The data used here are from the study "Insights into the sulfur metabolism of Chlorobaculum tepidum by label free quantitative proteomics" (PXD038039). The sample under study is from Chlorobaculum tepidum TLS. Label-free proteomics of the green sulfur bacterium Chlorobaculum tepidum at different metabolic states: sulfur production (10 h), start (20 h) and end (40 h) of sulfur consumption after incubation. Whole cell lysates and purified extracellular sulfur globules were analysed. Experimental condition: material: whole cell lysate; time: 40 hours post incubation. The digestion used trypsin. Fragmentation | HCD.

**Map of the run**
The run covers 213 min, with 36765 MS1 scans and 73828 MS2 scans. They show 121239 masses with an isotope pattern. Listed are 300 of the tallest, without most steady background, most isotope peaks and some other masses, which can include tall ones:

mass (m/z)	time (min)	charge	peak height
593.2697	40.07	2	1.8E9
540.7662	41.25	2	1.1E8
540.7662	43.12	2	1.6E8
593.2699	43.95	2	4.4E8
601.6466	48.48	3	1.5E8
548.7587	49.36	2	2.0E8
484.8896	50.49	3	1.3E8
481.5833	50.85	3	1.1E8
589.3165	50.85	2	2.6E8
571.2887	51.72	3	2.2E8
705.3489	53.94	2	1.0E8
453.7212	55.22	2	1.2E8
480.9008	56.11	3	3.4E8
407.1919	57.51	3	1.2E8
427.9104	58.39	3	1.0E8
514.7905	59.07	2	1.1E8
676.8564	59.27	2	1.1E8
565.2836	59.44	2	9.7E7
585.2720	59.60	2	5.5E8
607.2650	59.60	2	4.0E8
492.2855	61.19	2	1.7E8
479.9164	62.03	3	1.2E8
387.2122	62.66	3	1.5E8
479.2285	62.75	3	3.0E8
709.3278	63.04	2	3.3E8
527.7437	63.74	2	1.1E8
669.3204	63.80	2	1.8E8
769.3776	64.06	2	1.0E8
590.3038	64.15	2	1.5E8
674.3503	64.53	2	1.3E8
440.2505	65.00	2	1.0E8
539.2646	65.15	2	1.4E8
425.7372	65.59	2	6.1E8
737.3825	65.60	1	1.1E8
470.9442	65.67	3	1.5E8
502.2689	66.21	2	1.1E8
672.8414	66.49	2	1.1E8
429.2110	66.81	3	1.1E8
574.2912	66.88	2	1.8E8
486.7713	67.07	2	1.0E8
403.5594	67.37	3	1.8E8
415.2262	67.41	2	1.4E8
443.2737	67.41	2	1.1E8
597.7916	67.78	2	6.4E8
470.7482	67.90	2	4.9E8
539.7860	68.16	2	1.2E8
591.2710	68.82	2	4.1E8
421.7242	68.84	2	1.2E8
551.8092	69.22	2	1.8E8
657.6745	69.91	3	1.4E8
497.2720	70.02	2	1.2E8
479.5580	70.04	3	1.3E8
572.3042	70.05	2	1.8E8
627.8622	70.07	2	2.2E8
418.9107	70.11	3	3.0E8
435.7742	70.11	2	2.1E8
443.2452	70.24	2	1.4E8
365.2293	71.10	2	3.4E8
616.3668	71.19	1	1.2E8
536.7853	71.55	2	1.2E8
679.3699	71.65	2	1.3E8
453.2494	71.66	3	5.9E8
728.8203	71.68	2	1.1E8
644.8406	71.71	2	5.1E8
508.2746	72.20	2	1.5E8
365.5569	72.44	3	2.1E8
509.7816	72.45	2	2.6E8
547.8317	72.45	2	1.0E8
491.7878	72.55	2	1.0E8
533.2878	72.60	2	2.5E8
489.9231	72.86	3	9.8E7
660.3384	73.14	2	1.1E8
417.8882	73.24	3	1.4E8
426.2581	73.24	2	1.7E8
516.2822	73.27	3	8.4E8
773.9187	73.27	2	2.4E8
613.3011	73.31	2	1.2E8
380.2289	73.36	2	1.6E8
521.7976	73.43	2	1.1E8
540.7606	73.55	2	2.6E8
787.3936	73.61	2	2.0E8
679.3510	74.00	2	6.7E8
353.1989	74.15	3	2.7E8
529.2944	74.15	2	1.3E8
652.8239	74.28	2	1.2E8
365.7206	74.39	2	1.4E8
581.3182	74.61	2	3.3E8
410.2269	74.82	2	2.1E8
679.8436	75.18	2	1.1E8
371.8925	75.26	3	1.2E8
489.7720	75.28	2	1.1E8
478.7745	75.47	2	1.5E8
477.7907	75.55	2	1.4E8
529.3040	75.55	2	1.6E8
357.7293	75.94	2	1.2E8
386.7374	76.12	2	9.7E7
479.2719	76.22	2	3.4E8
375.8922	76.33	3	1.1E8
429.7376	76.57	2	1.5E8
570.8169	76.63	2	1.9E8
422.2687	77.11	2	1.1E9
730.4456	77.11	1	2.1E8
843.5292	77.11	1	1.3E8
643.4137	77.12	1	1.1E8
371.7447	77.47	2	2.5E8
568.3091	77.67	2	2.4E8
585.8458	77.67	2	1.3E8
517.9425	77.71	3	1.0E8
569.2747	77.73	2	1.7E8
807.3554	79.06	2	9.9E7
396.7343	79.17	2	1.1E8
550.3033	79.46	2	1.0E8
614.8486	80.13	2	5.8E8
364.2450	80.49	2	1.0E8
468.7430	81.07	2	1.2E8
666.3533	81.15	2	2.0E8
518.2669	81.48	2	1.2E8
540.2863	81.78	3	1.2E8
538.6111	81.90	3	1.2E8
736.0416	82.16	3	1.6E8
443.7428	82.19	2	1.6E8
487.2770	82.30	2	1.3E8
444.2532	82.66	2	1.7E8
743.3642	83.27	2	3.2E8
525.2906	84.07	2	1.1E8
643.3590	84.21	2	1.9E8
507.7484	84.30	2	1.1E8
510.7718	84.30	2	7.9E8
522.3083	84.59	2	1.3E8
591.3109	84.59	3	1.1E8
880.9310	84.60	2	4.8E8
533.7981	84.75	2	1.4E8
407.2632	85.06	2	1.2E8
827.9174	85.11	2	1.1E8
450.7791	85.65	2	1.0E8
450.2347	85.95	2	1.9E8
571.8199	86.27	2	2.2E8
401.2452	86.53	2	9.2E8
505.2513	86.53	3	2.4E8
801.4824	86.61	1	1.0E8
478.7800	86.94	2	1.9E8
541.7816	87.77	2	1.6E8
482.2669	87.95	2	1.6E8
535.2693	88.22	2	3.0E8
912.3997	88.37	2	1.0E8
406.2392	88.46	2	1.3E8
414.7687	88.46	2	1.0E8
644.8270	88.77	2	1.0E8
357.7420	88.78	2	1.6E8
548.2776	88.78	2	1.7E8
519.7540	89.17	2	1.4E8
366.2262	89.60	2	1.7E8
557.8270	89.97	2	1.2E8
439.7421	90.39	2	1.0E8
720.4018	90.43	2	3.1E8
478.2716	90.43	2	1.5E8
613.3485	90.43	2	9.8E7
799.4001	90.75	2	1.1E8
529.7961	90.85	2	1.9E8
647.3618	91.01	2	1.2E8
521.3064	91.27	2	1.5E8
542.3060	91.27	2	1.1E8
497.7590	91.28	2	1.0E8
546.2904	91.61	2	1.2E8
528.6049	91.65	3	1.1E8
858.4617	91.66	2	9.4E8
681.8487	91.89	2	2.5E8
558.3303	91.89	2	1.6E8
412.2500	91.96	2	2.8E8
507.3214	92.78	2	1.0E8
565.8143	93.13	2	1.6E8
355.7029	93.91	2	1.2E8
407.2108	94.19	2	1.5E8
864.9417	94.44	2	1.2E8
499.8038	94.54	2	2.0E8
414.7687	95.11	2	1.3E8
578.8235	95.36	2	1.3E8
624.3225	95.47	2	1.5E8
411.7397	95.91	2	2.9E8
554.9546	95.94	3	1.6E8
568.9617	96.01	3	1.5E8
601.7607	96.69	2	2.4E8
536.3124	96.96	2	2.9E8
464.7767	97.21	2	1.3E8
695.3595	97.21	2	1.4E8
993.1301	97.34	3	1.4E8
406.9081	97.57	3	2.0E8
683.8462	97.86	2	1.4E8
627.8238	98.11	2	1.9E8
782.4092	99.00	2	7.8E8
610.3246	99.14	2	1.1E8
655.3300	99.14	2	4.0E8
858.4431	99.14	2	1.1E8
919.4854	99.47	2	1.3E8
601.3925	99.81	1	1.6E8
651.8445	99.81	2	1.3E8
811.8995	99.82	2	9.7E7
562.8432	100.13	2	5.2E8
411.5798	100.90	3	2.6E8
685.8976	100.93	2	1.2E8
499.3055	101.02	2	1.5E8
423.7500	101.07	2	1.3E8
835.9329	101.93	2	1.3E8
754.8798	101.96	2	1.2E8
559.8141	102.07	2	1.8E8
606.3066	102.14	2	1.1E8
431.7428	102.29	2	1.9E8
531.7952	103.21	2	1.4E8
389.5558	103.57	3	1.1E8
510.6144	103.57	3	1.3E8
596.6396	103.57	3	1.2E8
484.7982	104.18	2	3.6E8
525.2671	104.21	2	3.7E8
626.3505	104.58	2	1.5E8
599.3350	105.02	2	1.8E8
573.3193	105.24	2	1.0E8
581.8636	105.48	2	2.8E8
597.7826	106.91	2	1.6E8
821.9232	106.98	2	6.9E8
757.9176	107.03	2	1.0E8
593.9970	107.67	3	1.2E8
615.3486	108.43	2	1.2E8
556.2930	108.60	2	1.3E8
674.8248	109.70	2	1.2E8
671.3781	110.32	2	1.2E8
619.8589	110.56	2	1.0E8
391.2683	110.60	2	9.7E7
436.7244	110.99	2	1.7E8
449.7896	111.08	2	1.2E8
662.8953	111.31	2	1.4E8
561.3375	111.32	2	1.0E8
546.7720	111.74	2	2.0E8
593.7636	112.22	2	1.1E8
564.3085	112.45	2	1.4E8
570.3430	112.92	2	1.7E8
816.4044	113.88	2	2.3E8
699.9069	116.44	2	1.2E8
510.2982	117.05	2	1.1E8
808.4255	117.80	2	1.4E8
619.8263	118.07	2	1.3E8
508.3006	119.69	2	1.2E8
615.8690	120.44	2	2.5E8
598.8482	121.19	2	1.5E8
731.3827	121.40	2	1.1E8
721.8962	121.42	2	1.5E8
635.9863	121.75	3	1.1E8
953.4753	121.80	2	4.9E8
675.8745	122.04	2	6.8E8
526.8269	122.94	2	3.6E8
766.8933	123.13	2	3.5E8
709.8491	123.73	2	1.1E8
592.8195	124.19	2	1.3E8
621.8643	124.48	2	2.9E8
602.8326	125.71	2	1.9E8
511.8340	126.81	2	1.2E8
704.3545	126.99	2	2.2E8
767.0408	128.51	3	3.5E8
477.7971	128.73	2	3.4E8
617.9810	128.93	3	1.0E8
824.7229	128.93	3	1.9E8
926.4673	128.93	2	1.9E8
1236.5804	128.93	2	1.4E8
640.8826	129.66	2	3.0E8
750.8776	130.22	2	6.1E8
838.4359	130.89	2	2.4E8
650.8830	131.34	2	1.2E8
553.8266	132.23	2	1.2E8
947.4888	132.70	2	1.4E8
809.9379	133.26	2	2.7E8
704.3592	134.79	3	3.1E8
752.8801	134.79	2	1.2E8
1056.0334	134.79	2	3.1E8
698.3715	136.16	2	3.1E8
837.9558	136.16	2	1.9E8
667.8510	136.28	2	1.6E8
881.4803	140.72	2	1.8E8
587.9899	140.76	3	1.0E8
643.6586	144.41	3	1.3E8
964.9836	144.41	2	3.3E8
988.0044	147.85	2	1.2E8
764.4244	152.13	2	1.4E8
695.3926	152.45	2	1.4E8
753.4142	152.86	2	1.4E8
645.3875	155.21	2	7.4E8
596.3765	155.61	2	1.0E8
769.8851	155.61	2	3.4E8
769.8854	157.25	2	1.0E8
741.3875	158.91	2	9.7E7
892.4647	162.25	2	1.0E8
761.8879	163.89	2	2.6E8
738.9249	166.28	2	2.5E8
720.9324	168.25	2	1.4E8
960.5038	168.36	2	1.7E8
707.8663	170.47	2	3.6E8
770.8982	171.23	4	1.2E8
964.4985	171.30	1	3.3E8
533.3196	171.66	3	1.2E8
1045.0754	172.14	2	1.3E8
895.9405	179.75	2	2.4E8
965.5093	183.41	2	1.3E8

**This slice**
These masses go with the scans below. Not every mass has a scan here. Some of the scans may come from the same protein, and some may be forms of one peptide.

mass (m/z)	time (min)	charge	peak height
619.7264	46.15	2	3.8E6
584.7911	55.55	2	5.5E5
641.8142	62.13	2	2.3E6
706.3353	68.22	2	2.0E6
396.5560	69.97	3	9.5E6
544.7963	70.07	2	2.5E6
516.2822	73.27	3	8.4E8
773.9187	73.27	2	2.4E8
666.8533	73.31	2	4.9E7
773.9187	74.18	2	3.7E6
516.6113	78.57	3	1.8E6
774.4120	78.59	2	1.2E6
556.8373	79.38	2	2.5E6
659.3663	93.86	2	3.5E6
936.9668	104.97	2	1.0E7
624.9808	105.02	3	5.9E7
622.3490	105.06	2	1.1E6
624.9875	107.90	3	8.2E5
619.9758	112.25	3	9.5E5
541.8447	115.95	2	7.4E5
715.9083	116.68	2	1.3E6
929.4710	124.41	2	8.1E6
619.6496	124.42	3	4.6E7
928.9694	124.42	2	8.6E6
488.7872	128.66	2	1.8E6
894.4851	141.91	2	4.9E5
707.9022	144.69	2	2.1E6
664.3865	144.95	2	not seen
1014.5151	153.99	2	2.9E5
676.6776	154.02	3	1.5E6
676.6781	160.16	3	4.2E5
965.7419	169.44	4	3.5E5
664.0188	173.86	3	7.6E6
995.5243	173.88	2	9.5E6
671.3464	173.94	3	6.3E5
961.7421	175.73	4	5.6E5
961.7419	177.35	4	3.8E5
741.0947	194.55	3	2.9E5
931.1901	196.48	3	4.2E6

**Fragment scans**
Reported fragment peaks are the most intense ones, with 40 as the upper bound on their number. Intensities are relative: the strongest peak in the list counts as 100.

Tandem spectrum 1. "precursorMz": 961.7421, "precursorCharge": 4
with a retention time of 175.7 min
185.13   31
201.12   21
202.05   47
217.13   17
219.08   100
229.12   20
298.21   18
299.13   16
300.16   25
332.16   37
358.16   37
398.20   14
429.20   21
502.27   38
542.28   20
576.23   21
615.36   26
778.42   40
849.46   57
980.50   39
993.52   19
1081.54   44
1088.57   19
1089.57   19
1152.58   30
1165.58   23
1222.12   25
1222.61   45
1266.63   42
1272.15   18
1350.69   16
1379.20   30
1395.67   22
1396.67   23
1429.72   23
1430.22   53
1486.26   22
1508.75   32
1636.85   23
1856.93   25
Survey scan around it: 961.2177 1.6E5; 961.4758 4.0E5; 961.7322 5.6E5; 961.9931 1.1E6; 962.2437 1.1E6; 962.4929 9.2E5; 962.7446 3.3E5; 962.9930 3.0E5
What each peak is:
185.13	int. IA
201.12	int. TV
219.08	b2+
229.12	int. DI
298.21	int. IAI
300.16	int. DIA
332.16	b3+
358.16	int. LED
429.20	int. EDIA
502.27	y5+
576.23	b5+
615.36	y6+
778.42	y7+
849.46	y8+
980.50	y9+
1081.54	y10+
1152.58	y11+
1165.58	y21++
1222.12	y22++
1222.61	y22++ iso1
1266.63	y12+
1350.69	y25++
1379.20	y26++
1395.67	y13+
1396.67	y13+ iso1
1429.72	y27++
1430.22	y27++ iso1
1486.26	y28++
1508.75	y14+
1636.85	y15+
1856.93	y17+
Leading candidate: AM[Oxidation]LEDIAILTGGTVISEEKGYKLENATMAYLGQAAR
Reliability: 99%
From: Chaperonin GroEL (groEL, Q8KF02)

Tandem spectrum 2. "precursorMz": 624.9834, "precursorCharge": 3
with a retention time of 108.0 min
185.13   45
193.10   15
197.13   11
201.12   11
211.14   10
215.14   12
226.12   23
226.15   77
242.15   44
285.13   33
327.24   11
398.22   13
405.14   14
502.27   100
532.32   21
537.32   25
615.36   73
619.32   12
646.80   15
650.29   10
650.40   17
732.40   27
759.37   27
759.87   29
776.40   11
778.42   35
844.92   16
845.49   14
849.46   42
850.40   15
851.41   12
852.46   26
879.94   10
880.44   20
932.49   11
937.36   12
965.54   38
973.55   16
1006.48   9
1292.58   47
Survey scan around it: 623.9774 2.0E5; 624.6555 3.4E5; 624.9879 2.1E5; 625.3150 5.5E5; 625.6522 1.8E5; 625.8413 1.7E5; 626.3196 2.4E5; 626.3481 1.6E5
Against scan 1, the neutral mass is about 1971.01 Da lighter. Recurring here: scan 1's y5+, y6+, y7+ and y8+.
What each peak is:
193.10	a2+
502.27	y5+
615.36	y6+
759.37	b7-NH3+
776.40	b7+
778.42	y7+
849.46	y8+
932.49	y9-CH4SO+
Leading candidate: GYKLENATM[Oxidation]AYLGQAAR
Reliability: 90%
From: Chaperonin GroEL (groEL, Q8KF02)

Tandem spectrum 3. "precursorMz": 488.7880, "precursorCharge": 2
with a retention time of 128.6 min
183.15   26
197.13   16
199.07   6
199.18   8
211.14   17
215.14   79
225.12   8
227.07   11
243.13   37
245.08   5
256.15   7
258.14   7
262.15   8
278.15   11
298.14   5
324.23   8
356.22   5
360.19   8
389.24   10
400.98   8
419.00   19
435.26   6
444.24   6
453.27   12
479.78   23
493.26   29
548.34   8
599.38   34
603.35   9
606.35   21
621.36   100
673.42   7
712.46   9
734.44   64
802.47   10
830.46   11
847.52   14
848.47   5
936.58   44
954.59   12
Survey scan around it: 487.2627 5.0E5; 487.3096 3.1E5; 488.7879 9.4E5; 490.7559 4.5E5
What each peak is:
183.15	int. LP-CO
211.14	int. LP
215.14	a2+
225.12	b2-H2O+
243.13	b2+
298.14	y2+
324.23	int. LLP
356.22	b3+
435.26	b4-H2O+
453.27	b4+
479.78	prec-H2O++
548.34	b5-H2O+
603.35	y5-H2O+
621.36	y5+
734.44	y6+
802.47	a7+
830.46	b7+
847.52	y7+
Leading candidate: ELLPILEK and a sodium ion in place of a proton (+21.982 Da), position not fixed by the fragments
Reliability: 90%
From: Chaperonin GroEL (groEL, Q8KF02)

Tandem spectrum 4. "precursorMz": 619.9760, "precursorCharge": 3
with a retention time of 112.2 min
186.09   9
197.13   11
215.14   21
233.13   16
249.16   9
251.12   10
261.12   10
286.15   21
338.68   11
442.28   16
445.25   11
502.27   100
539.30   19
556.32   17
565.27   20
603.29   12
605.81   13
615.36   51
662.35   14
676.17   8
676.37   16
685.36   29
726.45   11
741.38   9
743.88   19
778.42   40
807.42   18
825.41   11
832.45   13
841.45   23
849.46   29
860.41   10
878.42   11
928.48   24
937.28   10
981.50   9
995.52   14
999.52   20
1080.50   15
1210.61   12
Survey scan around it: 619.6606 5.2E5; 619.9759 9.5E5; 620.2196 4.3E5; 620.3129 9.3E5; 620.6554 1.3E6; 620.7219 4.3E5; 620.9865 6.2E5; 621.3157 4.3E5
Relative to scan 2, the neutral mass is about 15.02 Da lighter. Recurring here: scan 2's y5+, y6+, y7+ and y8+.
What each peak is:
445.25	y4+
502.27	y5+
615.36	y6+
778.42	y7+
849.46	y8+
860.41	b8-H2O+
878.42	b8+
1080.50	b10+
Leading candidate: GYKLEN[Deamidated]ATMAYLGQAAR
Reliability: 80%
Alternative assignments: anything else, probability 20%
From: Chaperonin GroEL (groEL, Q8KF02), if the peptide is right

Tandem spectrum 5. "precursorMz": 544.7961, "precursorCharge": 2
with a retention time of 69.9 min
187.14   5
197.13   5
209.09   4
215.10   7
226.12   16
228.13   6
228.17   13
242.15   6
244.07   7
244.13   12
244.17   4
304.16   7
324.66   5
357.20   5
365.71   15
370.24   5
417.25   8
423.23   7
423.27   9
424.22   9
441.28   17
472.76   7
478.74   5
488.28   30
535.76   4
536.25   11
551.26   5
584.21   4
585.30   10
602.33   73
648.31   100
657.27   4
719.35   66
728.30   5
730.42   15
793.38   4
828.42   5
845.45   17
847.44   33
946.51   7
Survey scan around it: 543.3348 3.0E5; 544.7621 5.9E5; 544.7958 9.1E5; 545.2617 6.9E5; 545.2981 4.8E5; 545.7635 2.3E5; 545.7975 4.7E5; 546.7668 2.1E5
What each peak is:
226.12	int. APG
228.17	int. VK
242.15	b3+
324.66	y6++
370.24	b4+
423.27	b5-H2O+
424.22	y8++
441.28	b5+
551.26	y5+
648.31	y6+
719.35	y7+
847.44	y8+
946.51	y9+
Leading candidate: AAVKAPGFGDR
Reliability: 99%
From: Chaperonin GroEL (groEL, Q8KF02)

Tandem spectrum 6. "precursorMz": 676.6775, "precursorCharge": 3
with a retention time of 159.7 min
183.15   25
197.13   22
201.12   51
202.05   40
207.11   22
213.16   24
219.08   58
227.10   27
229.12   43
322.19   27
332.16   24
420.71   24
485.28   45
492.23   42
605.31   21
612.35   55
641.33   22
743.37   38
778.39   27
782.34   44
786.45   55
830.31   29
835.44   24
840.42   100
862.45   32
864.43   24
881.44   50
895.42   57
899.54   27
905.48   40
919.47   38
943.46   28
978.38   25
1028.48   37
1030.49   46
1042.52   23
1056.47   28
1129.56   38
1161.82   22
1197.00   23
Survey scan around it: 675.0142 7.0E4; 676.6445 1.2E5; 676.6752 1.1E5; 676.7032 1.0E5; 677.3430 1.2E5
What each peak is:
219.08	b2+
332.16	b3+
492.23	y4+
605.31	y5+
782.34	b7+
840.42	y16-NH3++
862.45	y8+
895.42	b8+
905.48	y17++
919.47	y9+
Leading candidate: AM[Oxidation]LEDIAILTGGTVISEEK and a sodium ion in place of a proton (+21.982 Da), position not fixed by the fragments
Reliability: 40%
Alternative assignments: anything else, probability 60%
From: Chaperonin GroEL (groEL, Q8KF02), if the peptide is right

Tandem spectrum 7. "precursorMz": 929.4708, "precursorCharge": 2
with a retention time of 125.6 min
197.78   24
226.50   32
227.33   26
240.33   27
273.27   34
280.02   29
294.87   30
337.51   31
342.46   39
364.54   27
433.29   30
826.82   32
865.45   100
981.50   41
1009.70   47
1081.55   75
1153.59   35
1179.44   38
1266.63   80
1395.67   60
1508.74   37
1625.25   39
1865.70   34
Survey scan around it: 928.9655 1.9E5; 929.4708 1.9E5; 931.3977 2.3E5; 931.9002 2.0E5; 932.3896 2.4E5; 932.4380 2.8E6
What each peak is:
1081.55	y10+
1266.63	y12+
1395.67	y13+
1508.74	y14+
Leading candidate: GYKLENATMAYLGQAAR via the M+1 peak
Reliability: 90%
From: Chaperonin GroEL (groEL, Q8KF02)

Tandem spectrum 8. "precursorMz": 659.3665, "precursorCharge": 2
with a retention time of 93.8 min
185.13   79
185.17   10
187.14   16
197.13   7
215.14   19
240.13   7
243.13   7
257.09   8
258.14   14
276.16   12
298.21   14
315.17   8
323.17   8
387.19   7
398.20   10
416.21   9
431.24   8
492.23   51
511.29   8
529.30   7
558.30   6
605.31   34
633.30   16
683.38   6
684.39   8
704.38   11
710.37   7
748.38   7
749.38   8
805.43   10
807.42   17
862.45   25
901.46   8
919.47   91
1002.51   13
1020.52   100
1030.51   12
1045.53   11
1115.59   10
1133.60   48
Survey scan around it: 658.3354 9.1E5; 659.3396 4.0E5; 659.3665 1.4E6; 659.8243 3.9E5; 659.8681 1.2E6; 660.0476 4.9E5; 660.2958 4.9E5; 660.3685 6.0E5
What each peak is:
185.13	b2+
187.14	int. LT-CO
197.13	int. LT-H2O
215.14	int. LT
258.14	y2-H2O+
276.16	y2+
298.21	b3+
315.17	int. GGTV
387.19	y3-H2O+
492.23	y4+
558.30	y11-H2O++
605.31	y5+
704.38	y6+
805.43	y7+
862.45	y8+
901.46	y9-H2O+
919.47	y9+
1002.51	y10-H2O+
1020.52	y10+
1115.59	y11-H2O+
1133.60	y11+
Leading candidate: AILTGGTVISEEK
Reliability: 99%
From: Chaperonin GroEL (groEL, Q8KF02)

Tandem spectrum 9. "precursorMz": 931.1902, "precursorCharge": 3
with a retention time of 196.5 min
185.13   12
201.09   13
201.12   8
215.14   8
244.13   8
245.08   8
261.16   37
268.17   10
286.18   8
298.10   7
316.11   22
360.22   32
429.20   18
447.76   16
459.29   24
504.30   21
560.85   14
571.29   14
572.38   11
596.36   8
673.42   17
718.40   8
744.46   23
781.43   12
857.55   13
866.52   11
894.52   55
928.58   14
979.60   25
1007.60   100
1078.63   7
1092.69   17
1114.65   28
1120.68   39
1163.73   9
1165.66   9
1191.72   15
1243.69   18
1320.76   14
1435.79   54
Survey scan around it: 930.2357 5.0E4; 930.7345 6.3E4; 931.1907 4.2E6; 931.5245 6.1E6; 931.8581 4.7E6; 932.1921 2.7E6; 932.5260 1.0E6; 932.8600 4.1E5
What each peak is:
185.13	int. IA
201.09	int. AE
215.14	int. TL
244.13	y2-NH3+
245.08	int. ED
261.16	y2+
268.17	int. LAT-H2O
286.18	int. LAT
298.10	int. AED-H2O
316.11	int. AED
360.22	y3+
429.20	int. IAED
447.76	b9++
459.29	y4+
504.30	b10++
560.85	b11++
571.29	b6+
572.38	y5+
596.36	b12++
673.42	y6+
718.40	b14++
744.46	y7+
781.43	b8+
857.55	y8+
866.52	a9+
894.52	b9+
928.58	y9+
979.60	a10+
1007.60	b10+
1092.69	a11+
1114.65	y11+
1120.68	b11+
1163.73	a12+
1191.72	b12+
1243.69	y12+
1320.76	b13+
1435.79	b14+
Leading candidate: AAQSGRPLLIIAEDIEGEALATLVVNK
Reliability: 99%
From: Chaperonin GroEL (groEL, Q8KF02)

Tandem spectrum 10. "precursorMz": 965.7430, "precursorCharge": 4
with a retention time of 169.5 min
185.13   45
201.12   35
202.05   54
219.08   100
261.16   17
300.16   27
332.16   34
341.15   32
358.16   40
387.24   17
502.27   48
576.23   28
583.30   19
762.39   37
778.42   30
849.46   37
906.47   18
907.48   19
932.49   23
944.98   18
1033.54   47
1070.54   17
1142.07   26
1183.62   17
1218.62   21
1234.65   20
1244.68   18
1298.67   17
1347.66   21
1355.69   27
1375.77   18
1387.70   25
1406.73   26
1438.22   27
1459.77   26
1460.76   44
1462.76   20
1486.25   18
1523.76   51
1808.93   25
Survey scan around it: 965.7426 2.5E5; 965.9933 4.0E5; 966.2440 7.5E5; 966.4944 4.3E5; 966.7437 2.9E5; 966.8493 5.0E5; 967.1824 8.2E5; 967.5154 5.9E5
Against scan 1, the neutral mass is about 16.00 Da heavier. Recurring here: that scan's b2+, b3+, b5+, y5+, y7+ and y8+.
What each peak is:
219.08	b2+
300.16	int. DIA
332.16	b3+
358.16	int. LED
502.27	y5+
576.23	b5+
778.42	y7+
849.46	y8+
932.49	y9-CH4SO+
1033.54	y10-CH4SO+
1218.62	y12-CH4SO+
1347.66	y13-CH4SO+
1808.93	y17-CH4SO+
Leading candidate: AM[Oxidation]LEDIAILTGGTVISEEKGYKLENATM[Oxidation]AYLGQAAR
Reliability: 60%
Alternative assignments: anything else, probability 40%
From: Chaperonin GroEL (groEL, Q8KF02), if the peptide is right

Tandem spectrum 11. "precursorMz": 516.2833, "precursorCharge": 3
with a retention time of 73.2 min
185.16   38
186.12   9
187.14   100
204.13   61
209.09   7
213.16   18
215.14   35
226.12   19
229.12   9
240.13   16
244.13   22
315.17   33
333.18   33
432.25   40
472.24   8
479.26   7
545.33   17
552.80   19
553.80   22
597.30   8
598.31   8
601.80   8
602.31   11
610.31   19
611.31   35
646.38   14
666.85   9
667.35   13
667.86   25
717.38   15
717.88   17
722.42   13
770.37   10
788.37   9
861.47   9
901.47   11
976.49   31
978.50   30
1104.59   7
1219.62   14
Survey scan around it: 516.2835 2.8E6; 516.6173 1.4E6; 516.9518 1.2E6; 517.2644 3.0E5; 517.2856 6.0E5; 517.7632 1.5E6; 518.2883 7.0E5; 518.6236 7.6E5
What each peak is:
185.16	int. IV-CO
186.12	y2-H2O+
187.14	a2+
204.13	y2+
213.16	int. IV
215.14	b2+
229.12	int. ID
244.13	int. DK
315.17	y3-H2O+
333.18	y3+
432.25	y4+
472.24	int. IDKD
545.33	y5+
552.80	y10++
601.80	y11-NH3++
602.31	y11-NH3++ iso1
610.31	y11++
646.38	y6+
666.85	y12++
667.35	y12++ iso1
717.38	y13++
717.88	y13++ iso1
861.47	y8+
901.47	b8+
976.49	y9+
1104.59	y10+
1219.62	y11+
Leading candidate: ITIDKDNTTIVEGK
Reliability: 99%
From: Chaperonin GroEL (groEL, Q8KF02)

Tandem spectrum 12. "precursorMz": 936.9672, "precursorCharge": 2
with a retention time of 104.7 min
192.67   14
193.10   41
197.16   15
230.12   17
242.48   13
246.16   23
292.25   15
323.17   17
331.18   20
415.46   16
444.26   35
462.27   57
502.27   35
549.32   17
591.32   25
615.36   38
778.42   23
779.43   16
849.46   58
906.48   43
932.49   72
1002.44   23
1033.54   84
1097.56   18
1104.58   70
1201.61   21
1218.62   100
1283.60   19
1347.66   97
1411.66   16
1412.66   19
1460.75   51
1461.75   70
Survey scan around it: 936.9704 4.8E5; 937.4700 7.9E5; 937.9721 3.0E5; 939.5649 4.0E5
Same neutral mass as scan 2, in a different charge state, but 3 min earlier. Shared peaks include scan 2's y5+, y6+, y7+ and y8+.
What each peak is:
193.10	a2+
246.16	y2+
331.18	b3-H2O+
444.26	b4-H2O+
462.27	b4+
502.27	y5+
591.32	b5+
615.36	y6+
778.42	y7+
849.46	y8+
932.49	y9-CH4SO+
1033.54	y10-CH4SO+
1097.56	y10+
1104.58	y11-CH4SO+
1218.62	y12-CH4SO+
1347.66	y13-CH4SO+
1411.66	y13+
1412.66	y13+ iso1
1460.75	y14-CH4SO+
1461.75	y14-CH4SO+ iso1
Leading candidate: GYKLENATM[Oxidation]AYLGQAAR
Reliability: 99%
From: Chaperonin GroEL (groEL, Q8KF02)

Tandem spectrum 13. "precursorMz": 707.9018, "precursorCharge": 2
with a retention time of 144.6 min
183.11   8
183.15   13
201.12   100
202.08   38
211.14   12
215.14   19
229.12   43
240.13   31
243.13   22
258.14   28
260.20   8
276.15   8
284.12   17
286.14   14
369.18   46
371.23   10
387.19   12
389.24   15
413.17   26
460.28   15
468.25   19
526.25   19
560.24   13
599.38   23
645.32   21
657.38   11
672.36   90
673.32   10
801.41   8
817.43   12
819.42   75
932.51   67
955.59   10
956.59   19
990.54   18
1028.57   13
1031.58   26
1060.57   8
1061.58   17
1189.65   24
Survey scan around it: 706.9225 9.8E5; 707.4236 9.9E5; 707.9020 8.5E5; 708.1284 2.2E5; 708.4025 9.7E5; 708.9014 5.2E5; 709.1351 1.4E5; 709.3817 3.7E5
What each peak is:
202.08	b2+
258.14	y2-H2O+
276.15	y2+
371.23	y3-H2O+
389.24	y3+
599.38	y5+
Leading candidate: SNMKELLPILEK
Reliability: 55%
Alternative assignments: anything else, probability 45%
From: Chaperonin GroEL (groEL, Q8KF02), if the peptide is right

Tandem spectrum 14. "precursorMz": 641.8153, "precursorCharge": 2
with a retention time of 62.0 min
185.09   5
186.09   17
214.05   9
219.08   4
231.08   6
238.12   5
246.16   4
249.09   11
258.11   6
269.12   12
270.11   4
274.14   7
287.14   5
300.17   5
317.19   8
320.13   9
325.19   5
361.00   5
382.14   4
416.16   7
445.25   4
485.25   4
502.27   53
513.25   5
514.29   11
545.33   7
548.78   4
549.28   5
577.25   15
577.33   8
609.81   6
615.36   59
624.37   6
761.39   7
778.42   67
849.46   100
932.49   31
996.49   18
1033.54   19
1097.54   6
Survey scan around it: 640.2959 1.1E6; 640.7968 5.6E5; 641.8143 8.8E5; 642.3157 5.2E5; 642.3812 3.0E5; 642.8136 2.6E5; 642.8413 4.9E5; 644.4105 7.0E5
Compared with scan 12, the neutral mass is about 590.30 Da lighter. Recurring here: that scan's y2+, y5+, y6+, y7+, y8+ and y10+.
What each peak is:
186.09	b2+
219.08	int. M[Oxidation]A
231.08	int. TM[Oxidation]-H2O
246.16	y2+
249.09	int. TM[Oxidation]
269.12	b3-H2O+
270.11	b3-NH3+
287.14	b3+
300.17	y3-NH3+
317.19	y3+
320.13	int. ATM[Oxidation]
382.14	int. M[Oxidation]AY
416.16	b4-H2O+
445.25	y4+
485.25	y5-NH3+
502.27	y5+
549.28	y10++
609.81	prec-CH4SO++
615.36	y6+
761.39	y7-NH3+
778.42	y7+
849.46	y8+
932.49	y9-CH4SO+
996.49	y9+
1033.54	y10-CH4SO+
1097.54	y10+
Leading candidate: NATM[Oxidation]AYLGQAAR
Reliability: 99%
From: Chaperonin GroEL (groEL, Q8KF02)

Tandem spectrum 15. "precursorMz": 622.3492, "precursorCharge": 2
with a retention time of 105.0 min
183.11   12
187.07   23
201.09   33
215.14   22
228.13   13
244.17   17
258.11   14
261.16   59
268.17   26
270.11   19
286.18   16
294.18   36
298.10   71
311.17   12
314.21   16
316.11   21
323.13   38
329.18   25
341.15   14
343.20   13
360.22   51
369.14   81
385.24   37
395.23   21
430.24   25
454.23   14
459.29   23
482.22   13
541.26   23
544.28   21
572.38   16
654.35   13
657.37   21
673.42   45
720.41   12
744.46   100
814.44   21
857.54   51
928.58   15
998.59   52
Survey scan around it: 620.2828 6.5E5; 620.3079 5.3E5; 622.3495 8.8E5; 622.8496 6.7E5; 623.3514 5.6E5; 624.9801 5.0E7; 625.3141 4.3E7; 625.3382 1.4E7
Compared with scan 9, the neutral mass is about 1547.86 Da lighter. Recurring here: that scan's y2+, y3+, y4+, y5+, y6+, y7+, y8+ and y9+.
What each peak is:
187.07	b2+
201.09	int. EA
215.14	int. TL
258.11	int. GEA
261.16	y2+
268.17	int. LAT-H2O
286.18	int. LAT
298.10	b3-H2O+
314.21	int. TLV
316.11	b3+
343.20	y3-NH3+
360.22	y3+
369.14	b4-H2O+
385.24	int. ATLV
459.29	y4+
482.22	b5-H2O+
572.38	y5+
673.42	y6+
744.46	y7+
857.54	y8+
928.58	y9+
Leading candidate: EGEALATLVVNK
Reliability: 99%
From: Chaperonin GroEL (groEL, Q8KF02)

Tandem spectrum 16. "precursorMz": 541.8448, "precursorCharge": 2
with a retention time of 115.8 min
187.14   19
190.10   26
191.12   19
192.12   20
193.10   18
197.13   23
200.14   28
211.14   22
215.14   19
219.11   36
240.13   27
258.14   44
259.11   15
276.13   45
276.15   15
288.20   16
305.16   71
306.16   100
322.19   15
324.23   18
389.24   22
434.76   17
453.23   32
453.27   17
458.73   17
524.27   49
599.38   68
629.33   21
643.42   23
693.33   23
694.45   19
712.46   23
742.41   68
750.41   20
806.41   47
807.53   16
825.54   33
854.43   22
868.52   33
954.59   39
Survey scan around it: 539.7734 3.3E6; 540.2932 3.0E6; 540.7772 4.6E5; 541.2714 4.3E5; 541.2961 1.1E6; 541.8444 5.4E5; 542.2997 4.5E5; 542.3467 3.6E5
What each peak is:
240.13	b2-H2O+
258.14	b2+
276.15	y2+
324.23	int. LLP
389.24	y3+
453.27	int. ELLP
599.38	y5+
694.45	b6+
712.46	y6+
807.53	b7+
825.54	y7+
954.59	y8+
Leading candidate: KELLPILEK
Reliability: 99%
From: Chaperonin GroEL (groEL, Q8KF02)

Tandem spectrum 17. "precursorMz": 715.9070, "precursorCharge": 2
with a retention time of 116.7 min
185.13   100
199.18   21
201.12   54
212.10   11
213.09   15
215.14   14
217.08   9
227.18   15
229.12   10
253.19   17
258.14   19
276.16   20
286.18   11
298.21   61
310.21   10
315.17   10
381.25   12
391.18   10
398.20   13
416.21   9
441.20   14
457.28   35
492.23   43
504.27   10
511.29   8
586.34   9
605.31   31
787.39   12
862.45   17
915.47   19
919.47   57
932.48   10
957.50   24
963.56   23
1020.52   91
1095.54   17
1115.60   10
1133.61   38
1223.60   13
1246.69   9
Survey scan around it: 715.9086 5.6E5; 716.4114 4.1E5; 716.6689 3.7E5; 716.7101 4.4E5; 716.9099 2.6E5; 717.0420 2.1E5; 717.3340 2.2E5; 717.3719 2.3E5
Compared with scan 8, this peptide measures about 113.08 Da heavier. Recurring here: scan 8's y2+, y4+, y5+, y8+, y9+, y10+ and y11+. Shifted by that mass: that scan's b2+ to 298.21 (b3+ here).
What each peak is:
185.13	b2+
199.18	int. IL-CO
201.12	int. TV
215.14	int. LT
217.08	int. SE
227.18	int. IL
258.14	y2-H2O+
276.16	y2+
298.21	b3+
315.17	int. GGTV
492.23	y4+
605.31	y5+
862.45	y8+
919.47	y9+
1020.52	y10+
1115.60	y11-H2O+
1133.61	y11+
1246.69	y12+
Leading candidate: IAILTGGTVISEEK
Reliability: 99%
From: Chaperonin GroEL (groEL, Q8KF02)

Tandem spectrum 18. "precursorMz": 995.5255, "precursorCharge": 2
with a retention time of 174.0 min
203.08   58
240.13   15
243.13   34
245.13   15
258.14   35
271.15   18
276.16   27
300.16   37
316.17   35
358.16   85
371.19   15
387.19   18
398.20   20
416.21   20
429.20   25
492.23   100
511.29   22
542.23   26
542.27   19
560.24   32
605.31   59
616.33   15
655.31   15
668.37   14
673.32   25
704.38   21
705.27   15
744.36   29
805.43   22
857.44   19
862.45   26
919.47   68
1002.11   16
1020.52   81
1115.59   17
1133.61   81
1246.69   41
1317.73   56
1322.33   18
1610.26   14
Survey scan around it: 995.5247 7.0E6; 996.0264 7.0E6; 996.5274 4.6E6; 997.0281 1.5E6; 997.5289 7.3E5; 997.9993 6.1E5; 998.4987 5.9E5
Against scan 17, this peptide measures about 559.24 Da heavier. The peaks in common include scan 17's y2+, y4+, y5+, y8+, y9+, y10+, y11+ and y12+. Moved by the same mass: scan 17's b2+ to 744.36 (b7+ here), b3+ to 857.44 (b8+ here).
What each peak is:
203.08	b2+
243.13	int. LE
245.13	int. ML
258.14	y2-H2O+
276.16	y2+
300.16	int. DIA
316.17	b3+
358.16	int. LED
387.19	y3-H2O+
429.20	int. EDIA
492.23	y4+
542.23	b5-H2O+
560.24	b5+
605.31	y5+
655.31	b6-H2O+
673.32	b6+
704.38	y6+
744.36	b7+
805.43	y7+
857.44	b8+
862.45	y8+
919.47	y9+
1020.52	y10+
1115.59	y11-H2O+
1133.61	y11+
1246.69	y12+
1317.73	y13+
Leading candidate: AMLEDIAILTGGTVISEEK
Reliability: 99%
From: Chaperonin GroEL (groEL, Q8KF02)

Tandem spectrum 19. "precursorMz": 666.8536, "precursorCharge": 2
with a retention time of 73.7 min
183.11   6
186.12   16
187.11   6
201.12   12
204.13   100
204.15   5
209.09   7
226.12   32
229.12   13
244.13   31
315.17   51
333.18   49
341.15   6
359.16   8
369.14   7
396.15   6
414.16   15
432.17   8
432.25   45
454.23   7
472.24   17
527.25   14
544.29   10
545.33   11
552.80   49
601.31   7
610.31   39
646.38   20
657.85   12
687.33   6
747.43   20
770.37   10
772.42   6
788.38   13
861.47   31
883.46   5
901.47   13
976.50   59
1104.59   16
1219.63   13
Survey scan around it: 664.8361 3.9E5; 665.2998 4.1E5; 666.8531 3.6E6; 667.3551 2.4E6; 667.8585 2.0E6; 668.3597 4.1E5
Relative to scan 11, the neutral mass is about 214.14 Da lighter. Shared peaks include scan 11's y5+, y6+, y8+, y9+, y10+, y10++, y11+ and y11++. Shifted by that mass: scan 11's b8+ to 687.33 (b6+ here).
What each peak is:
186.12	y2-H2O+
187.11	y2-NH3+
201.12	a2+
204.13	y2+
229.12	b2+
244.13	int. DK
315.17	y3-H2O+
333.18	y3+
359.16	int. DKD
432.17	int. DNTT
432.25	y4+
454.23	b4-H2O+
472.24	b4+
544.29	y10-NH3++
545.33	y5+
552.80	y10++
601.31	y11-H2O++
610.31	y11++
646.38	y6+
657.85	prec-H2O++
687.33	b6+
747.43	y7+
770.37	b7-H2O+
788.38	b7+
861.47	y8+
883.46	b8-H2O+
901.47	b8+
976.50	y9+
1104.59	y10+
1219.63	y11+
Leading candidate: IDKDNTTIVEGK
Reliability: 99%
From: Chaperonin GroEL (groEL, Q8KF02)

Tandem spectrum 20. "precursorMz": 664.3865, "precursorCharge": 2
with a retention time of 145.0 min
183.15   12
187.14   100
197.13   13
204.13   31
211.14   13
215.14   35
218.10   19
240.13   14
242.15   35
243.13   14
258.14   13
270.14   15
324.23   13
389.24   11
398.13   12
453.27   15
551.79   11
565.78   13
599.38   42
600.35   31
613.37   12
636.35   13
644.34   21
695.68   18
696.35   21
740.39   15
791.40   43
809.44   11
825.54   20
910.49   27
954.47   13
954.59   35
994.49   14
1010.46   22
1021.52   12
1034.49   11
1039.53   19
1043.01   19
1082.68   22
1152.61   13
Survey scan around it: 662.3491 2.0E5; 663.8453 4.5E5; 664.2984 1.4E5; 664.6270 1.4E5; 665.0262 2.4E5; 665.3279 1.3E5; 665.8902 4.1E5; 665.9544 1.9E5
Compared with scan 16, this peptide measures about 245.08 Da heavier. Shared peaks include scan 16's y3+, y5+, y7+ and y8+.
What each peak is:
218.10	a2+
258.14	y2-H2O+
389.24	y3+
599.38	y5+
825.54	y7+
954.59	y8+
1082.68	y9+
Leading candidate: NMKELLPILEK
Reliability: 99%
From: Chaperonin GroEL (groEL, Q8KF02)

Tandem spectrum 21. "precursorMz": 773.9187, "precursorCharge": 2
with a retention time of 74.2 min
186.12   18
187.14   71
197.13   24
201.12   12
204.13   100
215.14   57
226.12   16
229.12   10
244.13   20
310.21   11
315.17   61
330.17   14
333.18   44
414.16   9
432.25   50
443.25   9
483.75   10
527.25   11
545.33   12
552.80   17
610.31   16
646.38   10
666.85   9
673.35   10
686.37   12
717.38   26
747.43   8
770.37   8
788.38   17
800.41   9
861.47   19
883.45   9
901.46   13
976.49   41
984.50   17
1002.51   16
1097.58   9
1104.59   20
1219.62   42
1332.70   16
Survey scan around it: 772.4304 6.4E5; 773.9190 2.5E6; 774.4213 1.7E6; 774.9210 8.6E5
Same neutral mass as scan 11, in a different charge state. Shared peaks include scan 11's y8+, y9+, y10+, y10++, y11+, y11++, y12++ and y13++.
What each peak is:
186.12	y2-H2O+
187.14	a2+
197.13	b2-H2O+
201.12	int. ID-CO
204.13	y2+
215.14	b2+
229.12	int. ID
244.13	int. DK
310.21	b3-H2O+
315.17	y3-H2O+
330.17	int. TID
333.18	y3+
432.25	y4+
443.25	b4+
545.33	y5+
552.80	y10++
610.31	y11++
646.38	y6+
666.85	y12++
686.37	b6+
717.38	y13++
747.43	y7+
800.41	b7+
861.47	y8+
883.45	b8-H2O+
901.46	b8+
976.49	y9+
984.50	b9-H2O+
1002.51	b9+
1097.58	b10-H2O+
1104.59	y10+
1219.62	y11+
1332.70	y12+
Leading candidate: ITIDKDNTTIVEGK
Reliability: 99%
From: Chaperonin GroEL (groEL, Q8KF02)

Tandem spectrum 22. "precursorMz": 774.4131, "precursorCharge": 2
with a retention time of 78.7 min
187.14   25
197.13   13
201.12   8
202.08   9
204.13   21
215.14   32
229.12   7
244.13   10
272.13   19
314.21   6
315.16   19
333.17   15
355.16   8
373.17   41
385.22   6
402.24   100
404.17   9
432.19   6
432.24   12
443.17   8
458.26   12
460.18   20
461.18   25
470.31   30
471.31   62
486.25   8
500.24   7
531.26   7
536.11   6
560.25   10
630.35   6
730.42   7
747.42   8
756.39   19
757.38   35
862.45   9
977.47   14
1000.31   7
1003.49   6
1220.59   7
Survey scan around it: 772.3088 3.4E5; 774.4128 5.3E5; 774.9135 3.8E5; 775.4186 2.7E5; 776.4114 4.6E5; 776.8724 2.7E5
Relative to scan 11, the neutral mass is about 0.98 Da heavier. The peaks in common include that scan's b2+, y2+, y3+ and y4+. Shifted by that mass: scan 11's y8+ to 862.45, y9+ to 977.47, y11+ to 1220.59.
What each peak is:
187.14	a2+
197.13	b2-H2O+
204.13	y2+
215.14	b2+
314.21	int. TIV
315.16	y3-H2O+
333.17	y3+
432.24	y4+
458.26	int. TIDK
747.42	y7+
862.45	y8+
977.47	y9+
1003.49	b9+
1220.59	y11+
Leading candidate: ITIDKDN[Deamidated]TTIVEGK
Reliability: 99%
From: Chaperonin GroEL (groEL, Q8KF02)

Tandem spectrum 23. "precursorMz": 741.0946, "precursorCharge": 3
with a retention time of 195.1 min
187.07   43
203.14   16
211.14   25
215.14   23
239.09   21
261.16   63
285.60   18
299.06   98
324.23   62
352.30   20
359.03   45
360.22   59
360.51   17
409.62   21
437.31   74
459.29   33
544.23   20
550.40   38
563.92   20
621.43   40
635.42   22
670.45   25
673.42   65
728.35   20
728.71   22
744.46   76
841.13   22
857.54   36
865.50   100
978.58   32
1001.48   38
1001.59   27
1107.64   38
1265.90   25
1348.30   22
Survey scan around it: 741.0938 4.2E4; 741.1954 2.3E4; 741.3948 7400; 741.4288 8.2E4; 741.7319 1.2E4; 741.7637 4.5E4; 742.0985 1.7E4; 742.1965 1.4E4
Compared with scan 9, this peptide measures about 570.29 Da lighter. The peaks in common include scan 9's y2+, y3+, y4+, y6+, y7+ and y8+. Moved by the same mass: scan 9's b8+ to 211.14 (b2+ here), b9+ to 324.23 (b3+ here), b10+ to 437.31 (b4+ here), b11+ to 550.40 (b5+ here), b12+ to 621.43 (b6+ here).
What each peak is:
187.07	int. EG
211.14	b2+
215.14	int. TL
261.16	y2+
324.23	b3+
360.22	y3+
437.31	b4+
459.29	y4+
550.40	b5+
621.43	b6+
673.42	y6+
744.46	y7+
857.54	y8+
865.50	b8+
978.58	b9+
1107.64	b10+
Leading candidate: PLLIIAEDIEGEALATLVVNK
Reliability: 99%
From: Chaperonin GroEL (groEL, Q8KF02)

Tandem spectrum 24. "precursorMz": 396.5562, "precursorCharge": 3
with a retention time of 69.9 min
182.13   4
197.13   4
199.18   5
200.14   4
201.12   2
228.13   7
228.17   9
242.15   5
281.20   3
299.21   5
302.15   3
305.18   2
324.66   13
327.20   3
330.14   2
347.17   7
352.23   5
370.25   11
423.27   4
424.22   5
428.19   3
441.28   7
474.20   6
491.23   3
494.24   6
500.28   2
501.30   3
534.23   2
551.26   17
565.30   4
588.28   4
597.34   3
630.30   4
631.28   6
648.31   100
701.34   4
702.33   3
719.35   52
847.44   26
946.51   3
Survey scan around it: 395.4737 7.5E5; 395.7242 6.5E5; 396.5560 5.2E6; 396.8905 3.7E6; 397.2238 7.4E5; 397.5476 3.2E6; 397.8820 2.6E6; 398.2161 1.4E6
Compared with scan 5, this peptide measures about 99.07 Da heavier. Recurring here: that scan's y5+, y6+, y6++, y7+, y8+, y8++ and y9+.
What each peak is:
200.14	int. KA
228.17	int. VK
242.15	b3+
299.21	int. AVK
302.15	int. PGF
324.66	y6++
330.14	y3-NH3+
347.17	y3+
370.25	int. AAVK
424.22	y8++
474.20	int. PGFGD
494.24	y4+
534.23	y5-NH3+
551.26	y5+
630.30	y6-H2O+
631.28	y6-NH3+
648.31	y6+
701.34	y7-H2O+
702.33	y7-NH3+
719.35	y7+
847.44	y8+
946.51	y9+
Leading candidate: VAAVKAPGFGDR
Reliability: 99%
From: Chaperonin GroEL (groEL, Q8KF02)

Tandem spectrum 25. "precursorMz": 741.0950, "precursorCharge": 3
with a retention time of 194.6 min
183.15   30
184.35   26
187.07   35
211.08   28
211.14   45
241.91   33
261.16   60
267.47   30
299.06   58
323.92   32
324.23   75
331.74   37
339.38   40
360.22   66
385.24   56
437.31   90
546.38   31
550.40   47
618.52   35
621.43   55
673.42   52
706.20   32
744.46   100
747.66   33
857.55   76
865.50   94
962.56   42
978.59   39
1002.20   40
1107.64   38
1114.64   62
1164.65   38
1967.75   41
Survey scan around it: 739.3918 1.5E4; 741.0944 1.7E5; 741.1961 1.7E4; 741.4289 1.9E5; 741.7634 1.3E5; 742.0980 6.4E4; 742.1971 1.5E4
Same precursor as scan 23. Recurring here: that scan's b8+, b9+, b10+, y2+, y3+, y6+, y7+ and y8+.
What each peak is:
183.15	a2+
187.07	int. EG
211.14	b2+
261.16	y2+
324.23	b3+
360.22	y3+
385.24	int. ATLV
437.31	b4+
550.40	b5+
621.43	b6+
673.42	y6+
744.46	y7+
857.55	y8+
865.50	b8+
978.59	b9+
1107.64	b10+
1114.64	y11+
1164.65	b11+
Leading candidate: PLLIIAEDIEGEALATLVVNK
Reliability: 99%
From: Chaperonin GroEL (groEL, Q8KF02)

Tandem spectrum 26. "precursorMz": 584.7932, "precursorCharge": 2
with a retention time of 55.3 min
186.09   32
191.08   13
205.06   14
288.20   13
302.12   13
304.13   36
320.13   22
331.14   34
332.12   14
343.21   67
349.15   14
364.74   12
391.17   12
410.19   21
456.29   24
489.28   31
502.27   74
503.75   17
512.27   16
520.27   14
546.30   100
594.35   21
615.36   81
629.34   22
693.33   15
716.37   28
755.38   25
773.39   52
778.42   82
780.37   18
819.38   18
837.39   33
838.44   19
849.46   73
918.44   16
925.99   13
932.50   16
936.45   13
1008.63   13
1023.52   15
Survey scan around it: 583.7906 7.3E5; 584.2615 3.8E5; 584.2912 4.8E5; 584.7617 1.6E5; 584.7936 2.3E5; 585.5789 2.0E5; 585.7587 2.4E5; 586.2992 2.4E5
Against scan 14, this peptide measures about 114.04 Da lighter. Recurring here: that scan's y5+, y6+, y7+ and y8+.
What each peak is:
302.12	b3-H2O+
320.13	b3+
391.17	b4+
502.27	y5+
615.36	y6+
778.42	y7+
849.46	y8+
932.50	y9-CH4SO+
Leading candidate: ATM[Oxidation]AYLGQAAR
Reliability: 85%
Alternative assignments: anything else, probability 15%
From: Chaperonin GroEL (groEL, Q8KF02)

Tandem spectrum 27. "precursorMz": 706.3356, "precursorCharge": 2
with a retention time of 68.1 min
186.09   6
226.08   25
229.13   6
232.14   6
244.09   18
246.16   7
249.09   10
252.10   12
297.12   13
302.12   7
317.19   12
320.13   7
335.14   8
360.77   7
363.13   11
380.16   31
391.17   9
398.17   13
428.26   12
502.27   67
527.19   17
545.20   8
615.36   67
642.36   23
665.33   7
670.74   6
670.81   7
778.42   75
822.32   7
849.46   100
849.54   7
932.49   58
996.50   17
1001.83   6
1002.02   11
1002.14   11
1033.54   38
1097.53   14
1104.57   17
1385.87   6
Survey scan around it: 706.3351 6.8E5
Compared with scan 14, the neutral mass is about 129.04 Da heavier. Recurring here: that scan's y2+, y3+, y5+, y6+, y7+, y8+, y9+ and y10+.
What each peak is:
186.09	int. NA
226.08	b2-H2O+
229.13	y2-NH3+
244.09	b2+
246.16	y2+
249.09	int. TM[Oxidation]
297.12	b3-H2O+
302.12	int. ATM[Oxidation]-H2O
317.19	y3+
320.13	int. ATM[Oxidation]
391.17	int. ATM[Oxidation]A
398.17	b4-H2O+
502.27	y5+
545.20	b5-H2O+
615.36	y6+
778.42	y7+
849.46	y8+
932.49	y9-CH4SO+
996.50	y9+
1033.54	y10-CH4SO+
1097.53	y10+
1104.57	y11-CH4SO+
Leading candidate: ENATM[Oxidation]AYLGQAAR
Reliability: 99%
From: Chaperonin GroEL (groEL, Q8KF02)

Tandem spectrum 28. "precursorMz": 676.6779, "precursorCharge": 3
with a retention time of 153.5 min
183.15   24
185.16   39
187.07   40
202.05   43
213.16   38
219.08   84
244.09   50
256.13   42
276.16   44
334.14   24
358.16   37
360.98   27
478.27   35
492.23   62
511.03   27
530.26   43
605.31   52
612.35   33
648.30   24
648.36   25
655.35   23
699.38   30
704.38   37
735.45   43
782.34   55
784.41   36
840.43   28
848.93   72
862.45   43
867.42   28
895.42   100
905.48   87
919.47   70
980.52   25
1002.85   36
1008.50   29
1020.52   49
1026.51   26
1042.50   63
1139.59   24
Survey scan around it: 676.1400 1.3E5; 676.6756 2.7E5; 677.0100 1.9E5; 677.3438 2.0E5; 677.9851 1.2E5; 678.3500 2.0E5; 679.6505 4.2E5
Relative to scan 18, this peptide measures about 37.98 Da heavier. Recurring here: that scan's y2+, y4+, y5+, y6+, y8+, y9+ and y10+. Shifted by that mass: that scan's b7+ to 782.34, b8+ to 895.42.
What each peak is:
185.16	int. VI-CO
213.16	int. VI
219.08	b2+
276.16	y2+
492.23	y4+
605.31	y5+
704.38	y6+
782.34	b7+
784.41	y15++
848.93	y16++
862.45	y8+
867.42	a8+
895.42	b8+
905.48	y17++
919.47	y9+
1008.50	b9+
1020.52	y10+
Leading candidate: AM[Oxidation]LEDIAILTGGTVISEEK, carrying a sodium ion in place of a proton (+21.982 Da) at an undetermined site
Reliability: 90%
From: Chaperonin GroEL (groEL, Q8KF02)

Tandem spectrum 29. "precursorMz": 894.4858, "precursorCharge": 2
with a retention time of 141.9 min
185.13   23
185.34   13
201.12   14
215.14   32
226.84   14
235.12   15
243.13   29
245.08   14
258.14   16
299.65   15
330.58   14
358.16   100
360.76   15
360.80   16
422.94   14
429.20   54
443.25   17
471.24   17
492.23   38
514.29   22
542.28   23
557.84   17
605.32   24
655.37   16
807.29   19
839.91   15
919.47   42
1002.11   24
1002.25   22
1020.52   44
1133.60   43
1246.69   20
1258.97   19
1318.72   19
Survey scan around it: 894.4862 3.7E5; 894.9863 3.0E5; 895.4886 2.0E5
Relative to scan 18, the neutral mass is about 202.08 Da lighter. Shared peaks include that scan's y4+, y5+, y9+, y10+, y11+ and y12+. Moved by the same mass: scan 18's b5+ to 358.16 (b3+ here), b6+ to 471.24 (b4+ here), b7+ to 542.28 (b5+ here), b8+ to 655.37 (b6+ here).
What each peak is:
185.13	int. IA
201.12	int. TV
215.14	a2+
243.13	b2+
245.08	int. ED
258.14	y2-H2O+
358.16	b3+
429.20	int. EDIA
443.25	a4+
471.24	b4+
492.23	y4+
514.29	a5+
542.28	b5+
605.32	y5+
655.37	b6+
919.47	y9+
1020.52	y10+
1133.60	y11+
1246.69	y12+
Leading candidate: LEDIAILTGGTVISEEK
Reliability: 99%
From: Chaperonin GroEL (groEL, Q8KF02)

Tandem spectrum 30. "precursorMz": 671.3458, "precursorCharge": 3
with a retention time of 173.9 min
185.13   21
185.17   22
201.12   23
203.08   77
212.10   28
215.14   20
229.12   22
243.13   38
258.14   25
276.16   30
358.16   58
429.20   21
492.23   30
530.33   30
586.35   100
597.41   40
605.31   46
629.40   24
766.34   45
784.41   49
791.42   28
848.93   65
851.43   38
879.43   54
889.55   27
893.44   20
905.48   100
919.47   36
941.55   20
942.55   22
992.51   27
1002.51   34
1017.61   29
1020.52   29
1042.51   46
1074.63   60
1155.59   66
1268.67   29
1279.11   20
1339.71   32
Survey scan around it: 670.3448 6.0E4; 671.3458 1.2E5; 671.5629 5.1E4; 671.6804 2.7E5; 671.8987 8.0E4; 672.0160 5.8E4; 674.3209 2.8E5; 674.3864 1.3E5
Relative to scan 28, this peptide measures about 16.00 Da lighter. The peaks in common include that scan's y2+, y4+, y5+, y9+, y10+, y15++, y16++ and y17++. Shifted by that mass: scan 28's b2+ to 203.08, b7+ to 766.34, b8+ to 879.43, b9+ to 992.51.
What each peak is:
185.13	int. IA
201.12	int. TV
203.08	b2+
215.14	int. LT
243.13	int. LE
258.14	y2-H2O+
276.16	y2+
492.23	y4+
605.31	y5+
766.34	b7+
784.41	y15++
848.93	y16++
851.43	a8+
879.43	b8+
905.48	y17++
919.47	y9+
992.51	b9+
1002.51	y10-H2O+
1020.52	y10+
Leading candidate: AMLEDIAILTGGTVISEEK plus a sodium ion in place of a proton (+21.982 Da), site not determined
Reliability: 90%
From: Chaperonin GroEL (groEL, Q8KF02)

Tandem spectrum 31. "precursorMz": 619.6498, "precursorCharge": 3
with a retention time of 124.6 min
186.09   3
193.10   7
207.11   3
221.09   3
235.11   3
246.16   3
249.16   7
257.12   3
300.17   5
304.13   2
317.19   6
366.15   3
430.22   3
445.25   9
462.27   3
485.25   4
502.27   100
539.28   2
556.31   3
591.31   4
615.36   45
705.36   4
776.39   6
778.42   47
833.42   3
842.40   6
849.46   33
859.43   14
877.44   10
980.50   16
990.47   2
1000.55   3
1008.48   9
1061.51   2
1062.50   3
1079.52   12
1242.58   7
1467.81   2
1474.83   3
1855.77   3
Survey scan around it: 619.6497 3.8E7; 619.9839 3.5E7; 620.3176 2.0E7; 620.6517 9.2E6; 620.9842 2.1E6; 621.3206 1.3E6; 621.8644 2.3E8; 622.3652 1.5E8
Against scan 12, the neutral mass is about 15.99 Da lighter. Recurring here: that scan's b4+, b5+, y2+, y5+, y6+, y7+ and y8+.
What each peak is:
186.09	int. NA
193.10	a2+
207.11	int. AY-CO
221.09	b2+
235.11	int. AY
246.16	y2+
257.12	int. GQA
300.17	y3-NH3+
304.13	int. ATM
317.19	y3+
366.15	int. MAY
430.22	b8-H2O++
445.25	y4+
462.27	b4+
485.25	y5-NH3+
502.27	y5+
591.31	b5+
615.36	y6+
705.36	b6+
776.39	b7+
778.42	y7+
849.46	y8+
859.43	b8-H2O+
877.44	b8+
980.50	y9+
990.47	b9-H2O+
1008.48	b9+
1061.51	b10-H2O+
1062.50	b10-NH3+
1079.52	b10+
1242.58	b11+
Leading candidate: GYKLENATMAYLGQAAR
Reliability: 99%
From: Chaperonin GroEL (groEL, Q8KF02)

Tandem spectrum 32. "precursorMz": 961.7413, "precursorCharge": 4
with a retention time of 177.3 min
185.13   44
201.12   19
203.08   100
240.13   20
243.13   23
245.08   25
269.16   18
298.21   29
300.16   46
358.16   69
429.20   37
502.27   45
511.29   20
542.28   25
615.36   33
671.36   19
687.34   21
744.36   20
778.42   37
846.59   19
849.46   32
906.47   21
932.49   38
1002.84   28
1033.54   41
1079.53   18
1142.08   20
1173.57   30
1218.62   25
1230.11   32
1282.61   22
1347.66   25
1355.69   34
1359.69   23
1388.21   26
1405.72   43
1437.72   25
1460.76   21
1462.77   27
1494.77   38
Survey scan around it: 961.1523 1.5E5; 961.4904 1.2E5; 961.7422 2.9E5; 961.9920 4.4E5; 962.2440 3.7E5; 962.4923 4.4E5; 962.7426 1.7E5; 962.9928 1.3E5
The same precursor as scan 1, but 2 min later. A modification may sit on another residue here, which would move the fragments between the two sites. The peaks in common include scan 1's y5+, y6+, y7+ and y8+.
What each peak is:
203.08	b2+
298.21	int. IAI
300.16	int. DIA
358.16	int. LED
429.20	int. EDIA
502.27	y5+
615.36	y6+
744.36	b7+
778.42	y7+
849.46	y8+
932.49	y9-CH4SO+
1033.54	y10-CH4SO+
1079.53	y10-H2O+
1173.57	y21++
1218.62	y12-CH4SO+
1230.11	y22++
1282.61	y12+
1347.66	y13-CH4SO+
1405.72	y27-CH4SO++
1437.72	y27++
Leading candidate: AMLEDIAILTGGTVISEEKGYKLENATM[Oxidation]AYLGQAAR
Reliability: 90%
From: Chaperonin GroEL (groEL, Q8KF02)

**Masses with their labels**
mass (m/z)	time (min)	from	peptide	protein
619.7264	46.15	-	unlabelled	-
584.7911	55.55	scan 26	ATM[Oxidation]AYLGQAAR	groEL
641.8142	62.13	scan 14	NATM[Oxidation]AYLGQAAR	groEL
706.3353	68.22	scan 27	ENATM[Oxidation]AYLGQAAR	groEL
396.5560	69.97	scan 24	VAAVKAPGFGDR	groEL
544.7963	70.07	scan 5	AAVKAPGFGDR	groEL
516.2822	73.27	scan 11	ITIDKDNTTIVEGK	groEL
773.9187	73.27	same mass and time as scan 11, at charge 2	ITIDKDNTTIVEGK	groEL
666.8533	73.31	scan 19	IDKDNTTIVEGK	groEL
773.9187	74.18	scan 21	ITIDKDNTTIVEGK	groEL
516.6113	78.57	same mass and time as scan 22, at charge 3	ITIDKDN[Deamidated]TTIVEGK	groEL
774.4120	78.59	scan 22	ITIDKDN[Deamidated]TTIVEGK	groEL
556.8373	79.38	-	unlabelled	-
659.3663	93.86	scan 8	AILTGGTVISEEK	groEL
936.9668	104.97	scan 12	GYKLENATM[Oxidation]AYLGQAAR	groEL
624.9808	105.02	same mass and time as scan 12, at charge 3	GYKLENATM[Oxidation]AYLGQAAR	groEL
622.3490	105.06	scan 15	EGEALATLVVNK	groEL
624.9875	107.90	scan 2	GYKLENATM[Oxidation]AYLGQAAR	groEL
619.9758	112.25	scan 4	GYKLEN[Deamidated]ATMAYLGQAAR (uncertain)	groEL, if the peptide is right
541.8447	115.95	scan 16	KELLPILEK	groEL
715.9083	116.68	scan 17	IAILTGGTVISEEK	groEL
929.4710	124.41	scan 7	GYKLENATMAYLGQAAR via the M+1 peak	groEL
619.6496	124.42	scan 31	GYKLENATMAYLGQAAR	groEL
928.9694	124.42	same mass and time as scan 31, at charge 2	GYKLENATMAYLGQAAR	groEL
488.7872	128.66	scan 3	ELLPILEK with a sodium ion in place of a proton (+21.982 Da); the site is not settled	groEL
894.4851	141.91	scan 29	LEDIAILTGGTVISEEK	groEL
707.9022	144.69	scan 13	SNMKELLPILEK (uncertain)	groEL, if the peptide is right
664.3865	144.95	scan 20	NMKELLPILEK	groEL
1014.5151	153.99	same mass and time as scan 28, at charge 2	AM[Oxidation]LEDIAILTGGTVISEEK plus a sodium ion in place of a proton (+21.982 Da), site not determined	groEL
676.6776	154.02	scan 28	AM[Oxidation]LEDIAILTGGTVISEEK + a sodium ion in place of a proton (+21.982 Da) (site open)	groEL
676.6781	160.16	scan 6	AM[Oxidation]LEDIAILTGGTVISEEK, carrying a sodium ion in place of a proton (+21.982 Da) at an undetermined site (only a guess)	groEL, if the peptide is right
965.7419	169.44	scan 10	AM[Oxidation]LEDIAILTGGTVISEEKGYKLENATM[Oxidation]AYLGQAAR (uncertain)	groEL, if the peptide is right
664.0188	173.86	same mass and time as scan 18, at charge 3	AMLEDIAILTGGTVISEEK	groEL
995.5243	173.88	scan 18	AMLEDIAILTGGTVISEEK	groEL
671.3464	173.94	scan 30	AMLEDIAILTGGTVISEEK plus a sodium ion in place of a proton (+21.982 Da), site not determined	groEL
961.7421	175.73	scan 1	AM[Oxidation]LEDIAILTGGTVISEEKGYKLENATMAYLGQAAR	groEL
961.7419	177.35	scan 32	AMLEDIAILTGGTVISEEKGYKLENATM[Oxidation]AYLGQAAR	groEL
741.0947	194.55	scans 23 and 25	PLLIIAEDIEGEALATLVVNK	groEL
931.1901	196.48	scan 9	AAQSGRPLLIIAEDIEGEALATLVVNK	groEL

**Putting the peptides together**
- Scans 1, 2, 3, 5, 7, 8, 9, 11, 12, 14, 15, 16, 17, 18, 19, 20, 21, 22, 23, 24, 25, 26, 27, 28, 29, 30, 31 and 32: 19 peptides of Chaperonin GroEL (groEL, Q8KF02). These scans cover residues 229-266, 273-284 and 287-336 of its 545 residues. Scans 4, 6, 10 and 13 may belong here too.